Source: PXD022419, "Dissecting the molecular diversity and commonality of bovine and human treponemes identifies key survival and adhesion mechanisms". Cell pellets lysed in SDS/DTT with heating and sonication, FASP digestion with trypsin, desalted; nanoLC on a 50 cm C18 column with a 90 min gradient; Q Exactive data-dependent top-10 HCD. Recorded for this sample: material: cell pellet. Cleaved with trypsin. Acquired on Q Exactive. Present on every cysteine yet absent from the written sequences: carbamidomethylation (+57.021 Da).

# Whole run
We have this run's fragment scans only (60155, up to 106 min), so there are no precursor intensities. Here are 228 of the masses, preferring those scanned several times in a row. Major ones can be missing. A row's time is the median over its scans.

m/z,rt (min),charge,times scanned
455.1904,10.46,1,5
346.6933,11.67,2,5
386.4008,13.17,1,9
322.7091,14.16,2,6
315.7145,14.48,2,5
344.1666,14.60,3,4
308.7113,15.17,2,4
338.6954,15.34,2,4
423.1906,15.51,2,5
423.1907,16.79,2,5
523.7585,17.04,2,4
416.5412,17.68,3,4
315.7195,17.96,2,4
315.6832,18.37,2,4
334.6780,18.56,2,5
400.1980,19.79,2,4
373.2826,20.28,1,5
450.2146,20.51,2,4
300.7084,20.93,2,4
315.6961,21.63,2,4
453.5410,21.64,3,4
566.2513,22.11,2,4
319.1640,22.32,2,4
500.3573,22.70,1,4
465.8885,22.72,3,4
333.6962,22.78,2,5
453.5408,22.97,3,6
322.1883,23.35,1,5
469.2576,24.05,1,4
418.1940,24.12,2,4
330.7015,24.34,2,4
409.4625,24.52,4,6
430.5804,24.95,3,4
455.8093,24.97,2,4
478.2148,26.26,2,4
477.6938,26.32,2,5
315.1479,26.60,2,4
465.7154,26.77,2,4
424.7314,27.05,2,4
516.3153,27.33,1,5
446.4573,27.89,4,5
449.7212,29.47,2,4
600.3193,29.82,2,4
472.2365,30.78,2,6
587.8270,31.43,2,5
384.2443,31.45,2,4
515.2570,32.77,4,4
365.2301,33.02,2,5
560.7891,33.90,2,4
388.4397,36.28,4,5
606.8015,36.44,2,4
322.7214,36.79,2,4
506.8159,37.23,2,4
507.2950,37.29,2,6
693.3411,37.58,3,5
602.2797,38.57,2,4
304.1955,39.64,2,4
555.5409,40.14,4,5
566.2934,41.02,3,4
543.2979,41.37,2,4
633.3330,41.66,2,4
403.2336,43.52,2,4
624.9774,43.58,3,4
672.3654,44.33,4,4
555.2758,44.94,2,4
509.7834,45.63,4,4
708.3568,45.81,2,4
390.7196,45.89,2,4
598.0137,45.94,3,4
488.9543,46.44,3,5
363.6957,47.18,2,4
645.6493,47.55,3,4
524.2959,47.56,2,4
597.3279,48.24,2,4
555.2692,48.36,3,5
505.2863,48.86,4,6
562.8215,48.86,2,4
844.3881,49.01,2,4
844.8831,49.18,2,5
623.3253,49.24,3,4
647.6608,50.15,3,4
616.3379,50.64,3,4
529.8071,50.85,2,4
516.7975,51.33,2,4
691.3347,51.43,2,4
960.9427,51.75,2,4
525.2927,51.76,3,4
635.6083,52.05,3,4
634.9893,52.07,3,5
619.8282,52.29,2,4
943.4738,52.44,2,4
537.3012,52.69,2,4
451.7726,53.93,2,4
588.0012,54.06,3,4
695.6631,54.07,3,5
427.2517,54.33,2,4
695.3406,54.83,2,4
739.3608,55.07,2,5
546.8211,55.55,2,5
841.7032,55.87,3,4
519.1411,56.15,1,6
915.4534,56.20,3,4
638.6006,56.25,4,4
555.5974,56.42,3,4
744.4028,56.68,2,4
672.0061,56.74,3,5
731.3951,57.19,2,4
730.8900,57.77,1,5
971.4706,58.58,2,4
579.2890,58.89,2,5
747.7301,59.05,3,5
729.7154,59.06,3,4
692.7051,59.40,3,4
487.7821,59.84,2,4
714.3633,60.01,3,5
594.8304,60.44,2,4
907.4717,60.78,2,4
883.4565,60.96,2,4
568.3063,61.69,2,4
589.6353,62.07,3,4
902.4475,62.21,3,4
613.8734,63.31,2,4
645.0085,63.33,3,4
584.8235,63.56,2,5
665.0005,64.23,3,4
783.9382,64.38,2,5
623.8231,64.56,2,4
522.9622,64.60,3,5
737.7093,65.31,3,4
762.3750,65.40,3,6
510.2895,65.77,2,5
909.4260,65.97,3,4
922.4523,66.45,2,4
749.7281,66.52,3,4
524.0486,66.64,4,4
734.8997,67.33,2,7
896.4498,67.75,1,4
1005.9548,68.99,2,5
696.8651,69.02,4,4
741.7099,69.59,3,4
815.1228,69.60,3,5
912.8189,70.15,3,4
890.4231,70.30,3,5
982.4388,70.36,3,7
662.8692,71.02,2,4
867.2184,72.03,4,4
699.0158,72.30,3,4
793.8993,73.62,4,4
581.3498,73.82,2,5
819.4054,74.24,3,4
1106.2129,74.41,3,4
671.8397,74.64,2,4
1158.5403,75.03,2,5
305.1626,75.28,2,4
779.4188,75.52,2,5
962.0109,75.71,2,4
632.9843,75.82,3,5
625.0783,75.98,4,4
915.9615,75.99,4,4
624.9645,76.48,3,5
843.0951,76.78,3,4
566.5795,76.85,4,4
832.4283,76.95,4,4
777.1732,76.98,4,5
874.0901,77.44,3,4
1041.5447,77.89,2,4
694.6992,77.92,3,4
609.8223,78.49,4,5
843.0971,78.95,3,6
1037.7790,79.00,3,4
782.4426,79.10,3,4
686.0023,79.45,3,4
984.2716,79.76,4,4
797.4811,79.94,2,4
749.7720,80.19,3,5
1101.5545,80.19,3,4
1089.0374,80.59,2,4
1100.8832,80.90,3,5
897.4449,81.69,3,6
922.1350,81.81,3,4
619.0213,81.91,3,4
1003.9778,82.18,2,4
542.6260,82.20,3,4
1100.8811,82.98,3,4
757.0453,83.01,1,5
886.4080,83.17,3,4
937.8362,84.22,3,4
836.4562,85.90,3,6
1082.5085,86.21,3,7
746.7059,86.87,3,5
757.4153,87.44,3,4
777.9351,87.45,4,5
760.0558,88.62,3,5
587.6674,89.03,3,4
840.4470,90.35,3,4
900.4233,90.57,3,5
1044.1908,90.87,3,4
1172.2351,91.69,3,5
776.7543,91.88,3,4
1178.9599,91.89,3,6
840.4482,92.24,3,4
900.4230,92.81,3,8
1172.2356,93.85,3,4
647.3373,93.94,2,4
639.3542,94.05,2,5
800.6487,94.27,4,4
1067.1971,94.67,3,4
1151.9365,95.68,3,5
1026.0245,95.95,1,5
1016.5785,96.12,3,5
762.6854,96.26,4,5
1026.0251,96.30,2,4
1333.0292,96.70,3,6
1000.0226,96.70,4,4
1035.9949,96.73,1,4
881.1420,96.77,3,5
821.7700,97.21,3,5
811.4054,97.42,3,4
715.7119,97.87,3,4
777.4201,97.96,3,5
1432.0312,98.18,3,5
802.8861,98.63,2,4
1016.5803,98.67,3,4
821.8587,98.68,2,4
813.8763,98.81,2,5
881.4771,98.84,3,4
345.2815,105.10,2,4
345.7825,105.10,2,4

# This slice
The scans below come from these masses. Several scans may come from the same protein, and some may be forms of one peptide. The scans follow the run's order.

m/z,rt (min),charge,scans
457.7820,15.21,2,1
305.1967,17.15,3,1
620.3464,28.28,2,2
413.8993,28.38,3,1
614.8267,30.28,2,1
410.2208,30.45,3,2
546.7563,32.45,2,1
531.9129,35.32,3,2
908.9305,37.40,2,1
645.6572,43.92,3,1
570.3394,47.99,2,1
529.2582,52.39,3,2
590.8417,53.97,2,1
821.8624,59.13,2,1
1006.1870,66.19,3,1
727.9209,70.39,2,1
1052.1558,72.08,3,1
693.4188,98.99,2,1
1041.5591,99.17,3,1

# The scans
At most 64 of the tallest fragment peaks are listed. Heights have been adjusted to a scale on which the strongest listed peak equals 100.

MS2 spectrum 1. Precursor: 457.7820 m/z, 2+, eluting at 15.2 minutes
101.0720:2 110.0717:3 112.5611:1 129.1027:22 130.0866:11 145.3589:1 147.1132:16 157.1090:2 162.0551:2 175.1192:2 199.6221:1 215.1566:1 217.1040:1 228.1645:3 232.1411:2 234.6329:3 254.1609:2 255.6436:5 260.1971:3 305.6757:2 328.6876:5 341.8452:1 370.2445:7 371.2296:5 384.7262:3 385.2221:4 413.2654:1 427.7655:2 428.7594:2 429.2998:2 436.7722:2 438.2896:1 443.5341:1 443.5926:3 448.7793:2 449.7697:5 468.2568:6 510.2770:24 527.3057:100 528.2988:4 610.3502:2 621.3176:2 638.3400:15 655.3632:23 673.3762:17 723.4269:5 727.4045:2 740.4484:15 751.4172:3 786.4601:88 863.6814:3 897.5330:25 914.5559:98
Best match: unidentified

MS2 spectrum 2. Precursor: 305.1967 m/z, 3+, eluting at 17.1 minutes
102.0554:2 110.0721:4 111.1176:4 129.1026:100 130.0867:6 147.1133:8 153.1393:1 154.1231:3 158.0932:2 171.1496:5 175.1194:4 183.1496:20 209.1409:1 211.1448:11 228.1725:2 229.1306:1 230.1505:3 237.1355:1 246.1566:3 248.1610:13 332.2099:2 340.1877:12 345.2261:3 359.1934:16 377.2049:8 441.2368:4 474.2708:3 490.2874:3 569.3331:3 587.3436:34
Best match: VVKPIETK
Certainty: 99%
Other candidates: -
Protein: Uncharacterized protein (FUT82_12540, A0AAE6IVK4, Treponema phagedenis)
Matched peaks: immonium E 102.0554, y1-H2O 129.1026, y1-NH3 130.0867, y1 147.1133, a2 171.1496, y2-H2O 230.1505, y4-NH3++ 237.1355, y2 248.1610, PIE internal 340.1877, y3-H2O 359.1934, y3 377.2049, PIET internal 441.2368, y4 490.2874, y5-H2O 569.3331, y5 587.3436

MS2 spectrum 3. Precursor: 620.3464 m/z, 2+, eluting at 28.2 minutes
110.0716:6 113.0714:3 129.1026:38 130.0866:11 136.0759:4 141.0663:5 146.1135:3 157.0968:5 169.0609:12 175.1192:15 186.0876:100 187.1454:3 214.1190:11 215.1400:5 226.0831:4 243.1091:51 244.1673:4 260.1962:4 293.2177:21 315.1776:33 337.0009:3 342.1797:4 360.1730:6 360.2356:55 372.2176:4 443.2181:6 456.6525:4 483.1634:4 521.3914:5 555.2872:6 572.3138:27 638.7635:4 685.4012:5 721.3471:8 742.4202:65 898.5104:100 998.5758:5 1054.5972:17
Best match: NAGVGVGLPDKGR
Certainty: 99%
Other candidates: -
Protein: Selenium-dependent molybdenum hydroxylase 1 (xdh, A0A0B7GUE1, Treponema phagedenis)
Matched peaks: GV-CO internal 129.1026, GV internal 157.0968, b2-NH3 169.0609, y1 175.1192, b2 186.0876, GVG internal 214.1190, b3-NH3 226.0831, b3 243.1091, b4 342.1797, y3 360.2356, b7 555.2872, y5 572.3138, y6 685.4012, y7 742.4202, y9 898.5104, y11 1054.5972

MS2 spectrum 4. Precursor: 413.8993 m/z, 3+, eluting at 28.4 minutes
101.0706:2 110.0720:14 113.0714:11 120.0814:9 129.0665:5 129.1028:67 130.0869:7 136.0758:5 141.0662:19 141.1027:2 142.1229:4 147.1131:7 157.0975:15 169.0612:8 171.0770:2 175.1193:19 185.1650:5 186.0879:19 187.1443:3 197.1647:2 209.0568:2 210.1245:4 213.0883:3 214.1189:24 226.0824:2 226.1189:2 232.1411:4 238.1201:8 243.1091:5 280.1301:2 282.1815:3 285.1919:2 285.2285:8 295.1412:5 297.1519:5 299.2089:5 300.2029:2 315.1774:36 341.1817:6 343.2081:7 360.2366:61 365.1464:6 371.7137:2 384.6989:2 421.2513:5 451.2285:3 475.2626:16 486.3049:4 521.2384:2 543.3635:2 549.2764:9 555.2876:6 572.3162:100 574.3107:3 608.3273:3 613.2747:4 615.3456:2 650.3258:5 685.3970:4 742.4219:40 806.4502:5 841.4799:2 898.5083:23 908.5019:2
The same neutral mass as scan 3, at another charge and at about the same time. The peaks in common include that scan's b3, b7, y1, y3, y5, y6, y7 and y9.
Best match: NAGVGVGLPDKGR
Certainty: 99%
Other candidates: -
Protein: Selenium-dependent molybdenum hydroxylase 1 (xdh, A0A0B7GUE1, Treponema phagedenis)
Matched peaks: AG-CO internal 101.0706, AG internal 129.0665, GV-CO internal 129.1028, GV internal 157.0975, b2-NH3 169.0612, y1 175.1193, b2 186.0879, PD internal 213.0883, GVG internal 214.1189, b3-NH3 226.0824, y2 232.1411, b3 243.1091, PDK internal 341.1817, y6++ 343.2081, y3 360.2366, y7++ 371.7137, y8++ 421.2513, y4 475.2626, b7 555.2876, y5 572.3162, y6 685.3970, y7 742.4219, y9 898.5083

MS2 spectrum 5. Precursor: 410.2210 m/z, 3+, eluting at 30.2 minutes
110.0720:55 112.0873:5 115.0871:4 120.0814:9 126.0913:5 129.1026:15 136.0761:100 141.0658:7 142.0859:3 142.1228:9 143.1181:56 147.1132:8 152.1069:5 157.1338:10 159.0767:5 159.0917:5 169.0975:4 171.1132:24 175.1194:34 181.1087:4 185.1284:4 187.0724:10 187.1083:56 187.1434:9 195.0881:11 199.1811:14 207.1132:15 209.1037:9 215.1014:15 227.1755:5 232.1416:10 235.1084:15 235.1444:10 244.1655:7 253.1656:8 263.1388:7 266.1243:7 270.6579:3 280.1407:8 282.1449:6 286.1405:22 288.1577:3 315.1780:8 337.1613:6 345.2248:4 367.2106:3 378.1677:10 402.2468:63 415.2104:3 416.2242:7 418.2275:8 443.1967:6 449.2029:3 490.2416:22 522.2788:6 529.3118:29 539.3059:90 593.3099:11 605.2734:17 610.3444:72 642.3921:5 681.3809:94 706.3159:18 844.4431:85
Best match: VADVYAAHGIGR
Certainty: 99%
Other candidates: -
Protein: Selenium-dependent molybdenum hydroxylase 1 (xdh, A0A0B7GUE1, Treponema phagedenis)
Matched peaks: immonium H 110.0720, immonium R-NH3 112.0873, immonium Y 136.0761, a2 143.1181, AD-CO internal 159.0767, b2 171.1132, y1 175.1194, AH-CO internal 181.1087, AD internal 187.0724, DV-CO internal 187.1083, HG internal 195.0881, YA-CO internal 207.1132, AH internal 209.1037, DV internal 215.1014, y2 232.1416, YA internal 235.1084, VY-CO internal 235.1444, VY internal 263.1388, AHG internal 266.1243, AAH internal 280.1407, b3 286.1405, y9+++ 315.1780, AAHG internal 337.1613, y3 345.2248, DVY internal 378.1677, y4 402.2468, ADVY internal 449.2029, y5-NH3 522.2788, y5 539.3059, y6 610.3444, y7 681.3809, y8 844.4431

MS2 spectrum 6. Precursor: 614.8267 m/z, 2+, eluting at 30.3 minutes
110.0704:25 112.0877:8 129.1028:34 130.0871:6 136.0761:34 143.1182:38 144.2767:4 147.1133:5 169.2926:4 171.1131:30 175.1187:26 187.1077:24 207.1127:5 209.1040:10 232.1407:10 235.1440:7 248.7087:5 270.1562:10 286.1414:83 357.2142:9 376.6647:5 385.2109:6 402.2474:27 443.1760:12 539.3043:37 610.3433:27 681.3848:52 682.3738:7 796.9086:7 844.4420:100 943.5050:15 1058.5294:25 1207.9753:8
The same neutral mass as scan 5, at another charge and at about the same time. Recurring here: that scan's b3, y1, y2, y4, y5, y6, y7 and y8.
Best match: VADVYAAHGIGR
Certainty: 99%
Other candidates: -
Protein: Selenium-dependent molybdenum hydroxylase 1 (xdh, A0A0B7GUE1, Treponema phagedenis)
Matched peaks: immonium H 110.0704, immonium R-NH3 112.0877, immonium Y 136.0761, a2 143.1182, b2 171.1131, y1 175.1187, AH internal 209.1040, y2 232.1407, b3 286.1414, a4 357.2142, b4 385.2109, y4 402.2474, y5 539.3043, y6 610.3433, y7 681.3848, y8 844.4420, y9 943.5050, y10 1058.5294

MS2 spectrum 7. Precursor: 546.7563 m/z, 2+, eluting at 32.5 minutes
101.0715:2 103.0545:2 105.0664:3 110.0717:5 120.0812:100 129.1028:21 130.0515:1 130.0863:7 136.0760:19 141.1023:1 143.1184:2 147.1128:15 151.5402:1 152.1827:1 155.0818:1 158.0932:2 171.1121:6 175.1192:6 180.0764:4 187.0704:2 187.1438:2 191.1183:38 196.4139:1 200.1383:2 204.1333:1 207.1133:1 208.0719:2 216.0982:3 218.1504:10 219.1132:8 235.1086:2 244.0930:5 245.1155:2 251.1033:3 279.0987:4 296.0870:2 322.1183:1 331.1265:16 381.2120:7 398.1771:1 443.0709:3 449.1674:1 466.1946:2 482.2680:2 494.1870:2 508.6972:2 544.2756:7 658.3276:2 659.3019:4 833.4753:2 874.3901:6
Best match: AFSQDYYAK
Certainty: 99%
Other candidates: -
Protein: AmmeMemoRadiSam system radical SAM enzyme (amrS, A0A0B7GXE0, Treponema phagedenis)
Matched peaks: immonium Q 101.0715, immonium F 120.0812, y1-H2O 129.1028, y1-NH3 130.0863, immonium Y 136.0760, y1 147.1128, a2 191.1183, y2-H2O 200.1383, FS-CO internal 207.1133, SQ internal 216.0982, y2 218.1504, b2 219.1132, FS internal 235.1086, QD internal 244.0930, DY-CO internal 251.1033, DY internal 279.0987, SQD internal 331.1265, y3 381.2120, SQDY internal 494.1870, y4 544.2756, y5 659.3019, y7 874.3901

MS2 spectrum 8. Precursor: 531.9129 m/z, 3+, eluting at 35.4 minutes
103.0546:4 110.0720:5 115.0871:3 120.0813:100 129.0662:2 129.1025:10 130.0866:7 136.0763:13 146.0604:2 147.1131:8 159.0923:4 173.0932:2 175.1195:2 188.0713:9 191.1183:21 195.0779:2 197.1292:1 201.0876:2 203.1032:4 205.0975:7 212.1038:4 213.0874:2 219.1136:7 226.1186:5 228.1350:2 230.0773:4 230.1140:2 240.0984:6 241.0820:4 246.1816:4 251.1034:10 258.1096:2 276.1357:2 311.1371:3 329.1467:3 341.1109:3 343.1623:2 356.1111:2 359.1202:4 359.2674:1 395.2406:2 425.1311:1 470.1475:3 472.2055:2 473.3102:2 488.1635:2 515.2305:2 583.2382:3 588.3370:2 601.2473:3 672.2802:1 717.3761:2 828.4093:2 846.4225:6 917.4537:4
Best match: unknown

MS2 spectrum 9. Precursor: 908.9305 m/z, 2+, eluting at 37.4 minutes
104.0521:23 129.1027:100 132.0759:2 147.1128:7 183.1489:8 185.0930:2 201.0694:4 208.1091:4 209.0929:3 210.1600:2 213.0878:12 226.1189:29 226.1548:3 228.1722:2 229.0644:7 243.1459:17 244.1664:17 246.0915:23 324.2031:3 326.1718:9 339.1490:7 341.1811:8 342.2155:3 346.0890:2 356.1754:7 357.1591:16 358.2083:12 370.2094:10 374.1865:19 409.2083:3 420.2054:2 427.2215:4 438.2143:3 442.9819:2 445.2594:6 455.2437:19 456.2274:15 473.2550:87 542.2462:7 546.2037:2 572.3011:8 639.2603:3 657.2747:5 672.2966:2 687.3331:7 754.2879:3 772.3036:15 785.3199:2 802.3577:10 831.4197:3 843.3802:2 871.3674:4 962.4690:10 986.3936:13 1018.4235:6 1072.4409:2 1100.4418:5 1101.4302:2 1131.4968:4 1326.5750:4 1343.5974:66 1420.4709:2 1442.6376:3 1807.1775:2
Best match: unassigned
Part of the spectrum fits: MNKVPDLTDDDVDNPK [z=2] - y1 147.1128, y2 244.1664, b2 246.0915, y3 358.2083, b3 374.1865, b4 473.2550, y5 572.3011, y6 687.3331, y7 802.3577, y12 1343.5974

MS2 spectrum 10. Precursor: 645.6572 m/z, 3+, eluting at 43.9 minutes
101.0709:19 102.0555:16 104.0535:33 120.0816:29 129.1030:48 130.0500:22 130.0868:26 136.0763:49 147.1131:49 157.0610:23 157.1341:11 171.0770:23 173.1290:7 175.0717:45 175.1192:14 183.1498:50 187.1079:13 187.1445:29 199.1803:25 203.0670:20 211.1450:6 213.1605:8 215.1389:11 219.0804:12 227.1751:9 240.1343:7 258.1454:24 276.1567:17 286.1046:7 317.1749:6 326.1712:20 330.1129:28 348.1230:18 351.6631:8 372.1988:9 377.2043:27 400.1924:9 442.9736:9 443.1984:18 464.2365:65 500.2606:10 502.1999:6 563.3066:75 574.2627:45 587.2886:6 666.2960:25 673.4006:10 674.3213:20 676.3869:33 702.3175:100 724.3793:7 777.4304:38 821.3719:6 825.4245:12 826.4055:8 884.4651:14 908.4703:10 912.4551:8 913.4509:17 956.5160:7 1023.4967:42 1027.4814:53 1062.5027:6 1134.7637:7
Best match: DSTNRQPIDMTIVSTEK
Certainty: 99%
Other candidates: -
Protein: Uncharacterized protein (FUT82_12540, A0AAE6IVK4, Treponema phagedenis)
Matched peaks: immonium Q 101.0709, immonium E 102.0555, immonium M 104.0535, y1-H2O 129.1030, y1-NH3 130.0868, y1 147.1131, a2 175.0717, PI-CO internal 183.1498, VS internal 187.1079, TI-CO internal 187.1445, b2 203.0670, PI internal 211.1450, IV internal 213.1605, TI internal 215.1389, y2-H2O 258.1454, y2 276.1567, b3-H2O 286.1046, PID internal 326.1712, DMT-H2O internal 330.1129, DMT internal 348.1230, b6++ 351.6631, TNR internal 372.1988, y3 377.2043, b7++ 400.1924, y4 464.2365, TNRQ internal 500.2606, y5 563.3066, b5 574.2627, a6 674.3213, y6 676.3869, b6 702.3175, y7 777.4304, a8 884.4651, y8 908.4703, b8 912.4551, y9 1023.4967, b9 1027.4814

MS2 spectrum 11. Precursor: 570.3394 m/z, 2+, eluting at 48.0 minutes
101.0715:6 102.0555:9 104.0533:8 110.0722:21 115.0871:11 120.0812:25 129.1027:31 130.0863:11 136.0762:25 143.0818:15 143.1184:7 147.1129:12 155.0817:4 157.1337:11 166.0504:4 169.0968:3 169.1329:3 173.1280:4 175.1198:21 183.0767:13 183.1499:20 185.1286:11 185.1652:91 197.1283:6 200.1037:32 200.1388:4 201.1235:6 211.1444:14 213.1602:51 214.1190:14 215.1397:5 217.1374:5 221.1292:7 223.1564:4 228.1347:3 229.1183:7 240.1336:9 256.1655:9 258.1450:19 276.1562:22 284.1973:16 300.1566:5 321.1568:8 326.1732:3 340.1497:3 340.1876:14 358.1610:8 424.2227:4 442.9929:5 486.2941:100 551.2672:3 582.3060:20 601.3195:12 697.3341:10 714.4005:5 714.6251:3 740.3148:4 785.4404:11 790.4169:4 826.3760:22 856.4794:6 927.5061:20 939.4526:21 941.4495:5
Best match: VLAAALDPIEK
Certainty: 99%
Other candidates: -
Protein: AmmeMemoRadiSam system radical SAM enzyme (amrS, A0A0B7GXE0, Treponema phagedenis)
Matched peaks: immonium E 102.0555, AA-CO internal 115.0871, y1-H2O 129.1027, y1-NH3 130.0863, AA internal 143.0818, y1 147.1129, LA-CO internal 157.1337, PI-CO internal 183.1499, LA internal 185.1286, a2 185.1652, LD-CO internal 201.1235, PI internal 211.1444, b2 213.1602, AAA internal 214.1190, LD internal 229.1183, LAA internal 256.1655, y2-H2O 258.1450, y2 276.1562, b3 284.1973, ALD internal 300.1566, LDP internal 326.1732, PIE internal 340.1876, y4 486.2941, y5 601.3195, y6 714.4005, y7 785.4404, y8 856.4794

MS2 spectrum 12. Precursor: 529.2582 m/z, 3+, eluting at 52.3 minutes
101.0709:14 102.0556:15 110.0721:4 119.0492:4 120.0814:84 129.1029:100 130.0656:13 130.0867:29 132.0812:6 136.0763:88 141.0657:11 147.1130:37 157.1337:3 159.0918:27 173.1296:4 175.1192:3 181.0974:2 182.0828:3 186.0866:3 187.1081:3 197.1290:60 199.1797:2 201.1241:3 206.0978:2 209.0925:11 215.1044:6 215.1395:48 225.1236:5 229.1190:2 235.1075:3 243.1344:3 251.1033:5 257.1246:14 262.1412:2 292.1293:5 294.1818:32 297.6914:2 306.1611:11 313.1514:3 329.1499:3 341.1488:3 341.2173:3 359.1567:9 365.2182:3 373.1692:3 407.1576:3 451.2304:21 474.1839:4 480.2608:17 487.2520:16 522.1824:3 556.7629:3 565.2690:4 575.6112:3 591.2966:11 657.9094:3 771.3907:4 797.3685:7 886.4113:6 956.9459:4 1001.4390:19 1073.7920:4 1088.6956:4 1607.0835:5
Best match: ELVDKDDYQWFK
Certainty: 99%
Other candidates: -
Protein: Uncharacterized protein (FUT82_12540, A0AAE6IVK4, Treponema phagedenis)
Matched peaks: immonium Q 101.0709, a1 102.0556, immonium F 120.0814, y1-H2O 129.1029, y1-NH3 130.0867, immonium Y 136.0763, y1 147.1130, immonium W 159.0918, VD-CO internal 187.1081, VD internal 215.1044, a2 215.1395, b2-H2O 225.1236, b2 243.1344, YQ internal 292.1293, y2 294.1818, DKD internal 359.1567, DYQ internal 407.1576, DKDD internal 474.1839, y3 480.2608, DDYQ internal 522.1824, y8-NH3++ 556.7629, y8++ 565.2690, y4-NH3 591.2966, y5 771.3907, b7-H2O 797.3685, y6 886.4113, y7 1001.4390

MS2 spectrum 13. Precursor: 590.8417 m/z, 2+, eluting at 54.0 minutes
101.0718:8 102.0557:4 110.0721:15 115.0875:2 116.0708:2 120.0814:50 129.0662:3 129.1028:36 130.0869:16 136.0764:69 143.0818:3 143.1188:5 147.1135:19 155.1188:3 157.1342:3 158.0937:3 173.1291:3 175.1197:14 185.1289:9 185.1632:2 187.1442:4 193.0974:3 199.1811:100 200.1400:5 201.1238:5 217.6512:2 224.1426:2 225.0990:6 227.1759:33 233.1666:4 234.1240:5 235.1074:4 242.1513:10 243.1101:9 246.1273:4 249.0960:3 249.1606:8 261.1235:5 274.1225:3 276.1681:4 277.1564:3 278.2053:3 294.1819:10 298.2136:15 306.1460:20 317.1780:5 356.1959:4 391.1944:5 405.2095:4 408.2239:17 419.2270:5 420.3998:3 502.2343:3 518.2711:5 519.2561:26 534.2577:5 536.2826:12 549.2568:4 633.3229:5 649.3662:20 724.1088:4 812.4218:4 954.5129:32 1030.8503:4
Best match: IIAAYLQNFK
Certainty: 99%
Other candidates: -
Protein: Uncharacterized protein (FUT82_12540, A0AAE6IVK4, Treponema phagedenis)
Matched peaks: immonium Q 101.0718, AA-CO internal 115.0875, immonium F 120.0814, y1-H2O 129.1028, y1-NH3 130.0869, immonium Y 136.0764, AA internal 143.0818, y1 147.1135, IA-CO internal 157.1342, IA internal 185.1289, a2 199.1811, b2 227.1759, AY internal 235.1074, LQ internal 242.1513, QN internal 243.1101, y2-NH3 277.1564, y2 294.1819, b3 298.2136, AAY internal 306.1460, LQN internal 356.1959, y3-NH3 391.1944, y3 408.2239, IAAY internal 419.2270, y4-H2O 518.2711, y4-NH3 519.2561, y4 536.2826, y5 649.3662, y6 812.4218, y8 954.5129

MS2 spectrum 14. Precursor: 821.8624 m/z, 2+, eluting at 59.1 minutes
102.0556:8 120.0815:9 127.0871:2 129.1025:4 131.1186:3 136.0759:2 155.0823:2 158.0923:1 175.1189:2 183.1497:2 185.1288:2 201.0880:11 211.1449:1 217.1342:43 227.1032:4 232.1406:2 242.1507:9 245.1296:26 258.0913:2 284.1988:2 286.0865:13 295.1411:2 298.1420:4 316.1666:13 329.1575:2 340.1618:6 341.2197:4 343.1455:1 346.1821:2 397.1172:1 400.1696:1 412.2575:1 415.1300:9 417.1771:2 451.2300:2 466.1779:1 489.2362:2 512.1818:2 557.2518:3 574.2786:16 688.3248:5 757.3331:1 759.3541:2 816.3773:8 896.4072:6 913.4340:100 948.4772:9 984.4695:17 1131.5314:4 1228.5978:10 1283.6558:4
Best match: no confident match

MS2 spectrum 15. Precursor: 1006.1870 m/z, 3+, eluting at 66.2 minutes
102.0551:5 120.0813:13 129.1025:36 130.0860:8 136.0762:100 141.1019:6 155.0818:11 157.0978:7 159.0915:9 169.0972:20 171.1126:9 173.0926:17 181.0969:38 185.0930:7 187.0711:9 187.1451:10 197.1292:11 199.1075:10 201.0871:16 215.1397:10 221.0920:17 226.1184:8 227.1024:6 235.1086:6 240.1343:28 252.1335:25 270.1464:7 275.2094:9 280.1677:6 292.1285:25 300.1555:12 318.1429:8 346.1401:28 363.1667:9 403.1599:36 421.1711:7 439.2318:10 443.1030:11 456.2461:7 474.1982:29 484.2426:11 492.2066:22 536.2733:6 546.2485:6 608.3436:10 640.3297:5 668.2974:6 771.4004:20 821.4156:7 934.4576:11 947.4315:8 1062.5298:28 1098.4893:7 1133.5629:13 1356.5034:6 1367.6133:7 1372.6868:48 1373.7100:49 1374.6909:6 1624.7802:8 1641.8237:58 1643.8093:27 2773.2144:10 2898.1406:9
Best match: EAYGAIGVGEITTIPTAPAAAGAYYAFDKK
Certainty: 90%
Other candidates: -
Protein: Selenium-dependent molybdenum hydroxylase 1 (xdh, A0A0B7GUE1, Treponema phagedenis)
Matched peaks: a1 102.0551, immonium F 120.0813, y1-H2O 129.1025, y1-NH3 130.0860, immonium Y 136.0762, AP-CO internal 141.1019, GV internal 157.0978, AP internal 169.0972, IG internal 171.1126, a2 173.0926, PT-H2O internal 181.0969, GE internal 187.0711, IT-CO internal 187.1451, IT-H2O internal 197.1292, PT internal 199.1075, b2 201.0871, IT internal 215.1397, YG internal 221.0920, AY internal 235.1086, APA internal 240.1343, PTA-H2O internal 252.1335, PTA internal 270.1464, y2 275.2094, AYG internal 292.1285, GEI internal 300.1555, b3-H2O 346.1401, AYGA internal 363.1667, b4-H2O 403.1599, b4 421.1711, PAAAGA internal 439.2318, b5-H2O 474.1982, b5 492.2066, y5 608.3436, y6 771.4004, y16++ 821.4156, y7 934.4576, b10 947.4315, y9 1062.5298, y10 1133.5629, y13 1372.6868, y16-NH3 1624.7802, y16 1641.8237

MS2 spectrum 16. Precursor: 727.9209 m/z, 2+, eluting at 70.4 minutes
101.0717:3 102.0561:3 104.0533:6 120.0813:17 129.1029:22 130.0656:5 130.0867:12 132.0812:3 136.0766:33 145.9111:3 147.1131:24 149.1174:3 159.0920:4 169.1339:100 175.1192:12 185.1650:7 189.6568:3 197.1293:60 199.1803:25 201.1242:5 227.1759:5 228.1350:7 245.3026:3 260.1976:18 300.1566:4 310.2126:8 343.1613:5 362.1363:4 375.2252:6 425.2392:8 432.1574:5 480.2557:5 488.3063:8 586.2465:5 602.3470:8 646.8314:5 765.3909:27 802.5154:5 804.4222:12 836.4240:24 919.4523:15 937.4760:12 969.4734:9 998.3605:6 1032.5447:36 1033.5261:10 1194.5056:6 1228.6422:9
Best match: ILPVIDAMNIDLK
Certainty: 99%
Other candidates: -
Protein: AmmeMemoRadiSam system radical SAM enzyme (amrS, A0A0B7GXE0, Treponema phagedenis)
Matched peaks: immonium M 104.0533, y1-H2O 129.1029, y1-NH3 130.0867, y1 147.1131, a2 199.1803, b2 227.1759, y2 260.1976, IDA internal 300.1566, LPV internal 310.2126, NID internal 343.1613, y3 375.2252, PVID internal 425.2392, DAMN internal 432.1574, y4 488.3063, y5 602.3470, y7 804.4222, y8 919.4523, y9 1032.5447, y11 1228.6422

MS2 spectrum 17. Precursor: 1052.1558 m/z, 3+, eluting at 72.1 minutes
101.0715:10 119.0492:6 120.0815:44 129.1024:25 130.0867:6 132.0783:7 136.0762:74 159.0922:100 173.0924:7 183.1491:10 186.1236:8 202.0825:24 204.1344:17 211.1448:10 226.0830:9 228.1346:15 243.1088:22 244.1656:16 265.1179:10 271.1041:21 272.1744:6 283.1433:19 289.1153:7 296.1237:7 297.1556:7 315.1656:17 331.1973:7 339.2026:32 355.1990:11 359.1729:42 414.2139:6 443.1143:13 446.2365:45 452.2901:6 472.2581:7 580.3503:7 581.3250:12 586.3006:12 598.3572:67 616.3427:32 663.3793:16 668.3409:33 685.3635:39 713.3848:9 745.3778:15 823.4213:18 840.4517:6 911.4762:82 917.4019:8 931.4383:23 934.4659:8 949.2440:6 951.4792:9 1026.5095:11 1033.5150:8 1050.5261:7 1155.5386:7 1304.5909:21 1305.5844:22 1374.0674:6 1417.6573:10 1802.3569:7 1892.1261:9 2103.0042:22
Best match: NSSLEELEGKEYFYEYFDPTDPLGSPK
Certainty: 90%
Other candidates: -
Protein: Selenium-dependent molybdenum hydroxylase 1 (xdh, A0A0B7GUE1, Treponema phagedenis)
Matched peaks: immonium F 120.0815, y1-H2O 129.1024, y1-NH3 130.0867, immonium Y 136.0762, b2 202.0825, y2 244.1656, b3-H2O 271.1041, b3 289.1153, EGK-H2O internal 297.1556, EGK internal 315.1656, y3 331.1973, PLGS internal 355.1990, y6-H2O 580.3503, y6-NH3 581.3250, y6 598.3572, y7 713.3848, y9 911.4762, y10 1026.5095
Likely interfering peptide: TAWLNVPLQLENQQVIGANMGEEGINQGK [z=3] - b2 173.0924, y2 204.1344, b3 359.1729, y4 446.2365, b4 472.2581, b5 586.3006, y6 616.3427, b6 685.3635, y13 1304.5909

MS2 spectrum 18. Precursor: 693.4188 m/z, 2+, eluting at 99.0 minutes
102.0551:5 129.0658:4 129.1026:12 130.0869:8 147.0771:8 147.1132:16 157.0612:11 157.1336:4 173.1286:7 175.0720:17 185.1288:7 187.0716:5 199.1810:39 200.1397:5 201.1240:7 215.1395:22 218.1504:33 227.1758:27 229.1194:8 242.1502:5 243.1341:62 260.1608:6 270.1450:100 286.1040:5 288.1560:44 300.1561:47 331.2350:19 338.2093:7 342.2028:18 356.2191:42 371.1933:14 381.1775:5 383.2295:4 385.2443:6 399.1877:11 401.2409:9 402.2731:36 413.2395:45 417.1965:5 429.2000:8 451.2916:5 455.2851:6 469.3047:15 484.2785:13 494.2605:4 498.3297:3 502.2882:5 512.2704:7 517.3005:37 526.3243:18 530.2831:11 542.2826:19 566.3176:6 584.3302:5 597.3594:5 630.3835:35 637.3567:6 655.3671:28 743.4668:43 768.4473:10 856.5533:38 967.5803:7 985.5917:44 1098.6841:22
Best match: SSIIEILIDALAK
Certainty: 99%
Other candidates: -
Protein: Uncharacterized protein (FUT82_12540, A0AAE6IVK4, Treponema phagedenis)
Matched peaks: immonium E 102.0551, y1-H2O 129.1026, y1-NH3 130.0869, a2 147.0771, y1 147.1132, b2-H2O 157.0612, AL-CO internal 157.1336, b2 175.0720, AL internal 185.1288, DA internal 187.0716, II-CO internal 199.1810, y2-H2O 200.1397, y2-NH3 201.1240, IE-CO internal 215.1395, y2 218.1504, II internal 227.1758, ID internal 229.1194, IE internal 243.1341, a3 260.1608, b3-H2O 270.1450, b3 288.1560, IDA internal 300.1561, y3 331.2350, IIE-H2O internal 338.2093, LID internal 342.2028, IIE internal 356.2191, DALA internal 371.1933, b4-H2O 383.2295, y4-NH3 385.2443, b4 401.2409, y4 402.2731, LIDA internal 413.2395, ILID internal 455.2851, IIEI internal 469.3047, a5 502.2882, b5-H2O 512.2704, y5 517.3005, b5 530.2831, y6 630.3835, y7 743.4668, y8 856.5533, y9-H2O 967.5803, y9 985.5917, y10 1098.6841

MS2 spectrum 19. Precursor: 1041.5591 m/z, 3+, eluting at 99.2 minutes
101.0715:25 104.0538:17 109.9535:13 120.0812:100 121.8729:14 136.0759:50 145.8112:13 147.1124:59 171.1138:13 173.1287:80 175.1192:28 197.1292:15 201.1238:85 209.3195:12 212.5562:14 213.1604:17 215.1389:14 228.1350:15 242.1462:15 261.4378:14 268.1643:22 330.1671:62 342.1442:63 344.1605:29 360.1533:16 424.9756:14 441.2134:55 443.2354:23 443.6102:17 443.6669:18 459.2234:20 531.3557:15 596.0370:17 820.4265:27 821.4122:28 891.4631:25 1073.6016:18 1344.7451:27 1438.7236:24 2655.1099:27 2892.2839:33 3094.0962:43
Best match: TVEIYSGATDIGQGIATVLVQIACETLGLK isolated at M+2
Certainty: 90%
Other candidates: -
Protein: Selenium-dependent molybdenum hydroxylase 1 (xdh, A0A0B7GUE1, Treponema phagedenis)
Matched peaks: immonium Q 101.0715, immonium Y 136.0759, y1 147.1124, a2 173.1287, b2 201.1238, b3 330.1671, y5 531.3557, y7 820.4265, b8 821.4122, y8 891.4631, y12 1344.7451

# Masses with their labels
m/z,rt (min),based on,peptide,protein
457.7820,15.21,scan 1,unknown,-
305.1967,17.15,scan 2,VVKPIETK,Uncharacterized protein (A0AAE6IVK4)
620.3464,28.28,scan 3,NAGVGVGLPDKGR,xdh
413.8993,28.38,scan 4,NAGVGVGLPDKGR,xdh
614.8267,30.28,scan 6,VADVYAAHGIGR,xdh
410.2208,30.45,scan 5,VADVYAAHGIGR,xdh
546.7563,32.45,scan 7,AFSQDYYAK,amrS
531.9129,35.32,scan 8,unknown,-
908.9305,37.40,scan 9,unknown,-
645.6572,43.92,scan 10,DSTNRQPIDMTIVSTEK,Uncharacterized protein (A0AAE6IVK4)
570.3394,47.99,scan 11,VLAAALDPIEK,amrS
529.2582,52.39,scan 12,ELVDKDDYQWFK,Uncharacterized protein (A0AAE6IVK4)
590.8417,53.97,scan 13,IIAAYLQNFK,Uncharacterized protein (A0AAE6IVK4)
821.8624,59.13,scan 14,unknown,-
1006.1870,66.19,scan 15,EAYGAIGVGEITTIPTAPAAAGAYYAFDKK,xdh
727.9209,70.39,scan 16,ILPVIDAMNIDLK,amrS
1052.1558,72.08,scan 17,NSSLEELEGKEYFYEYFDPTDPLGSPK,xdh
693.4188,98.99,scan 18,SSIIEILIDALAK,Uncharacterized protein (A0AAE6IVK4)
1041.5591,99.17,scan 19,TVEIYSGATDIGQGIATVLVQIACETLGLK isolated at M+2,xdh

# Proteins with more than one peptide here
- Scans 2, 10, 12, 13 and 18: 5 peptides of Uncharacterized protein (FUT82_12540, A0AAE6IVK4, Treponema phagedenis). These scans cover residues 103-115, 220-227, 266-294 and 298-307 of its 308 residues.
- Scans 3, 4, 5, 6, 15, 17 and 19: 5 peptides of Selenium-dependent molybdenum hydroxylase 1 (xdh, A0A0B7GUE1, Treponema phagedenis). These scans cover residues 585-597, 606-635, 681-707, 731-742 and 806-835 of its 849 residues.
- Scans 7, 11 and 16: 3 peptides of AmmeMemoRadiSam system radical SAM enzyme (amrS, A0A0B7GXE0, Treponema phagedenis). These scans cover residues 49-59 and 167-188 of its 284 residues.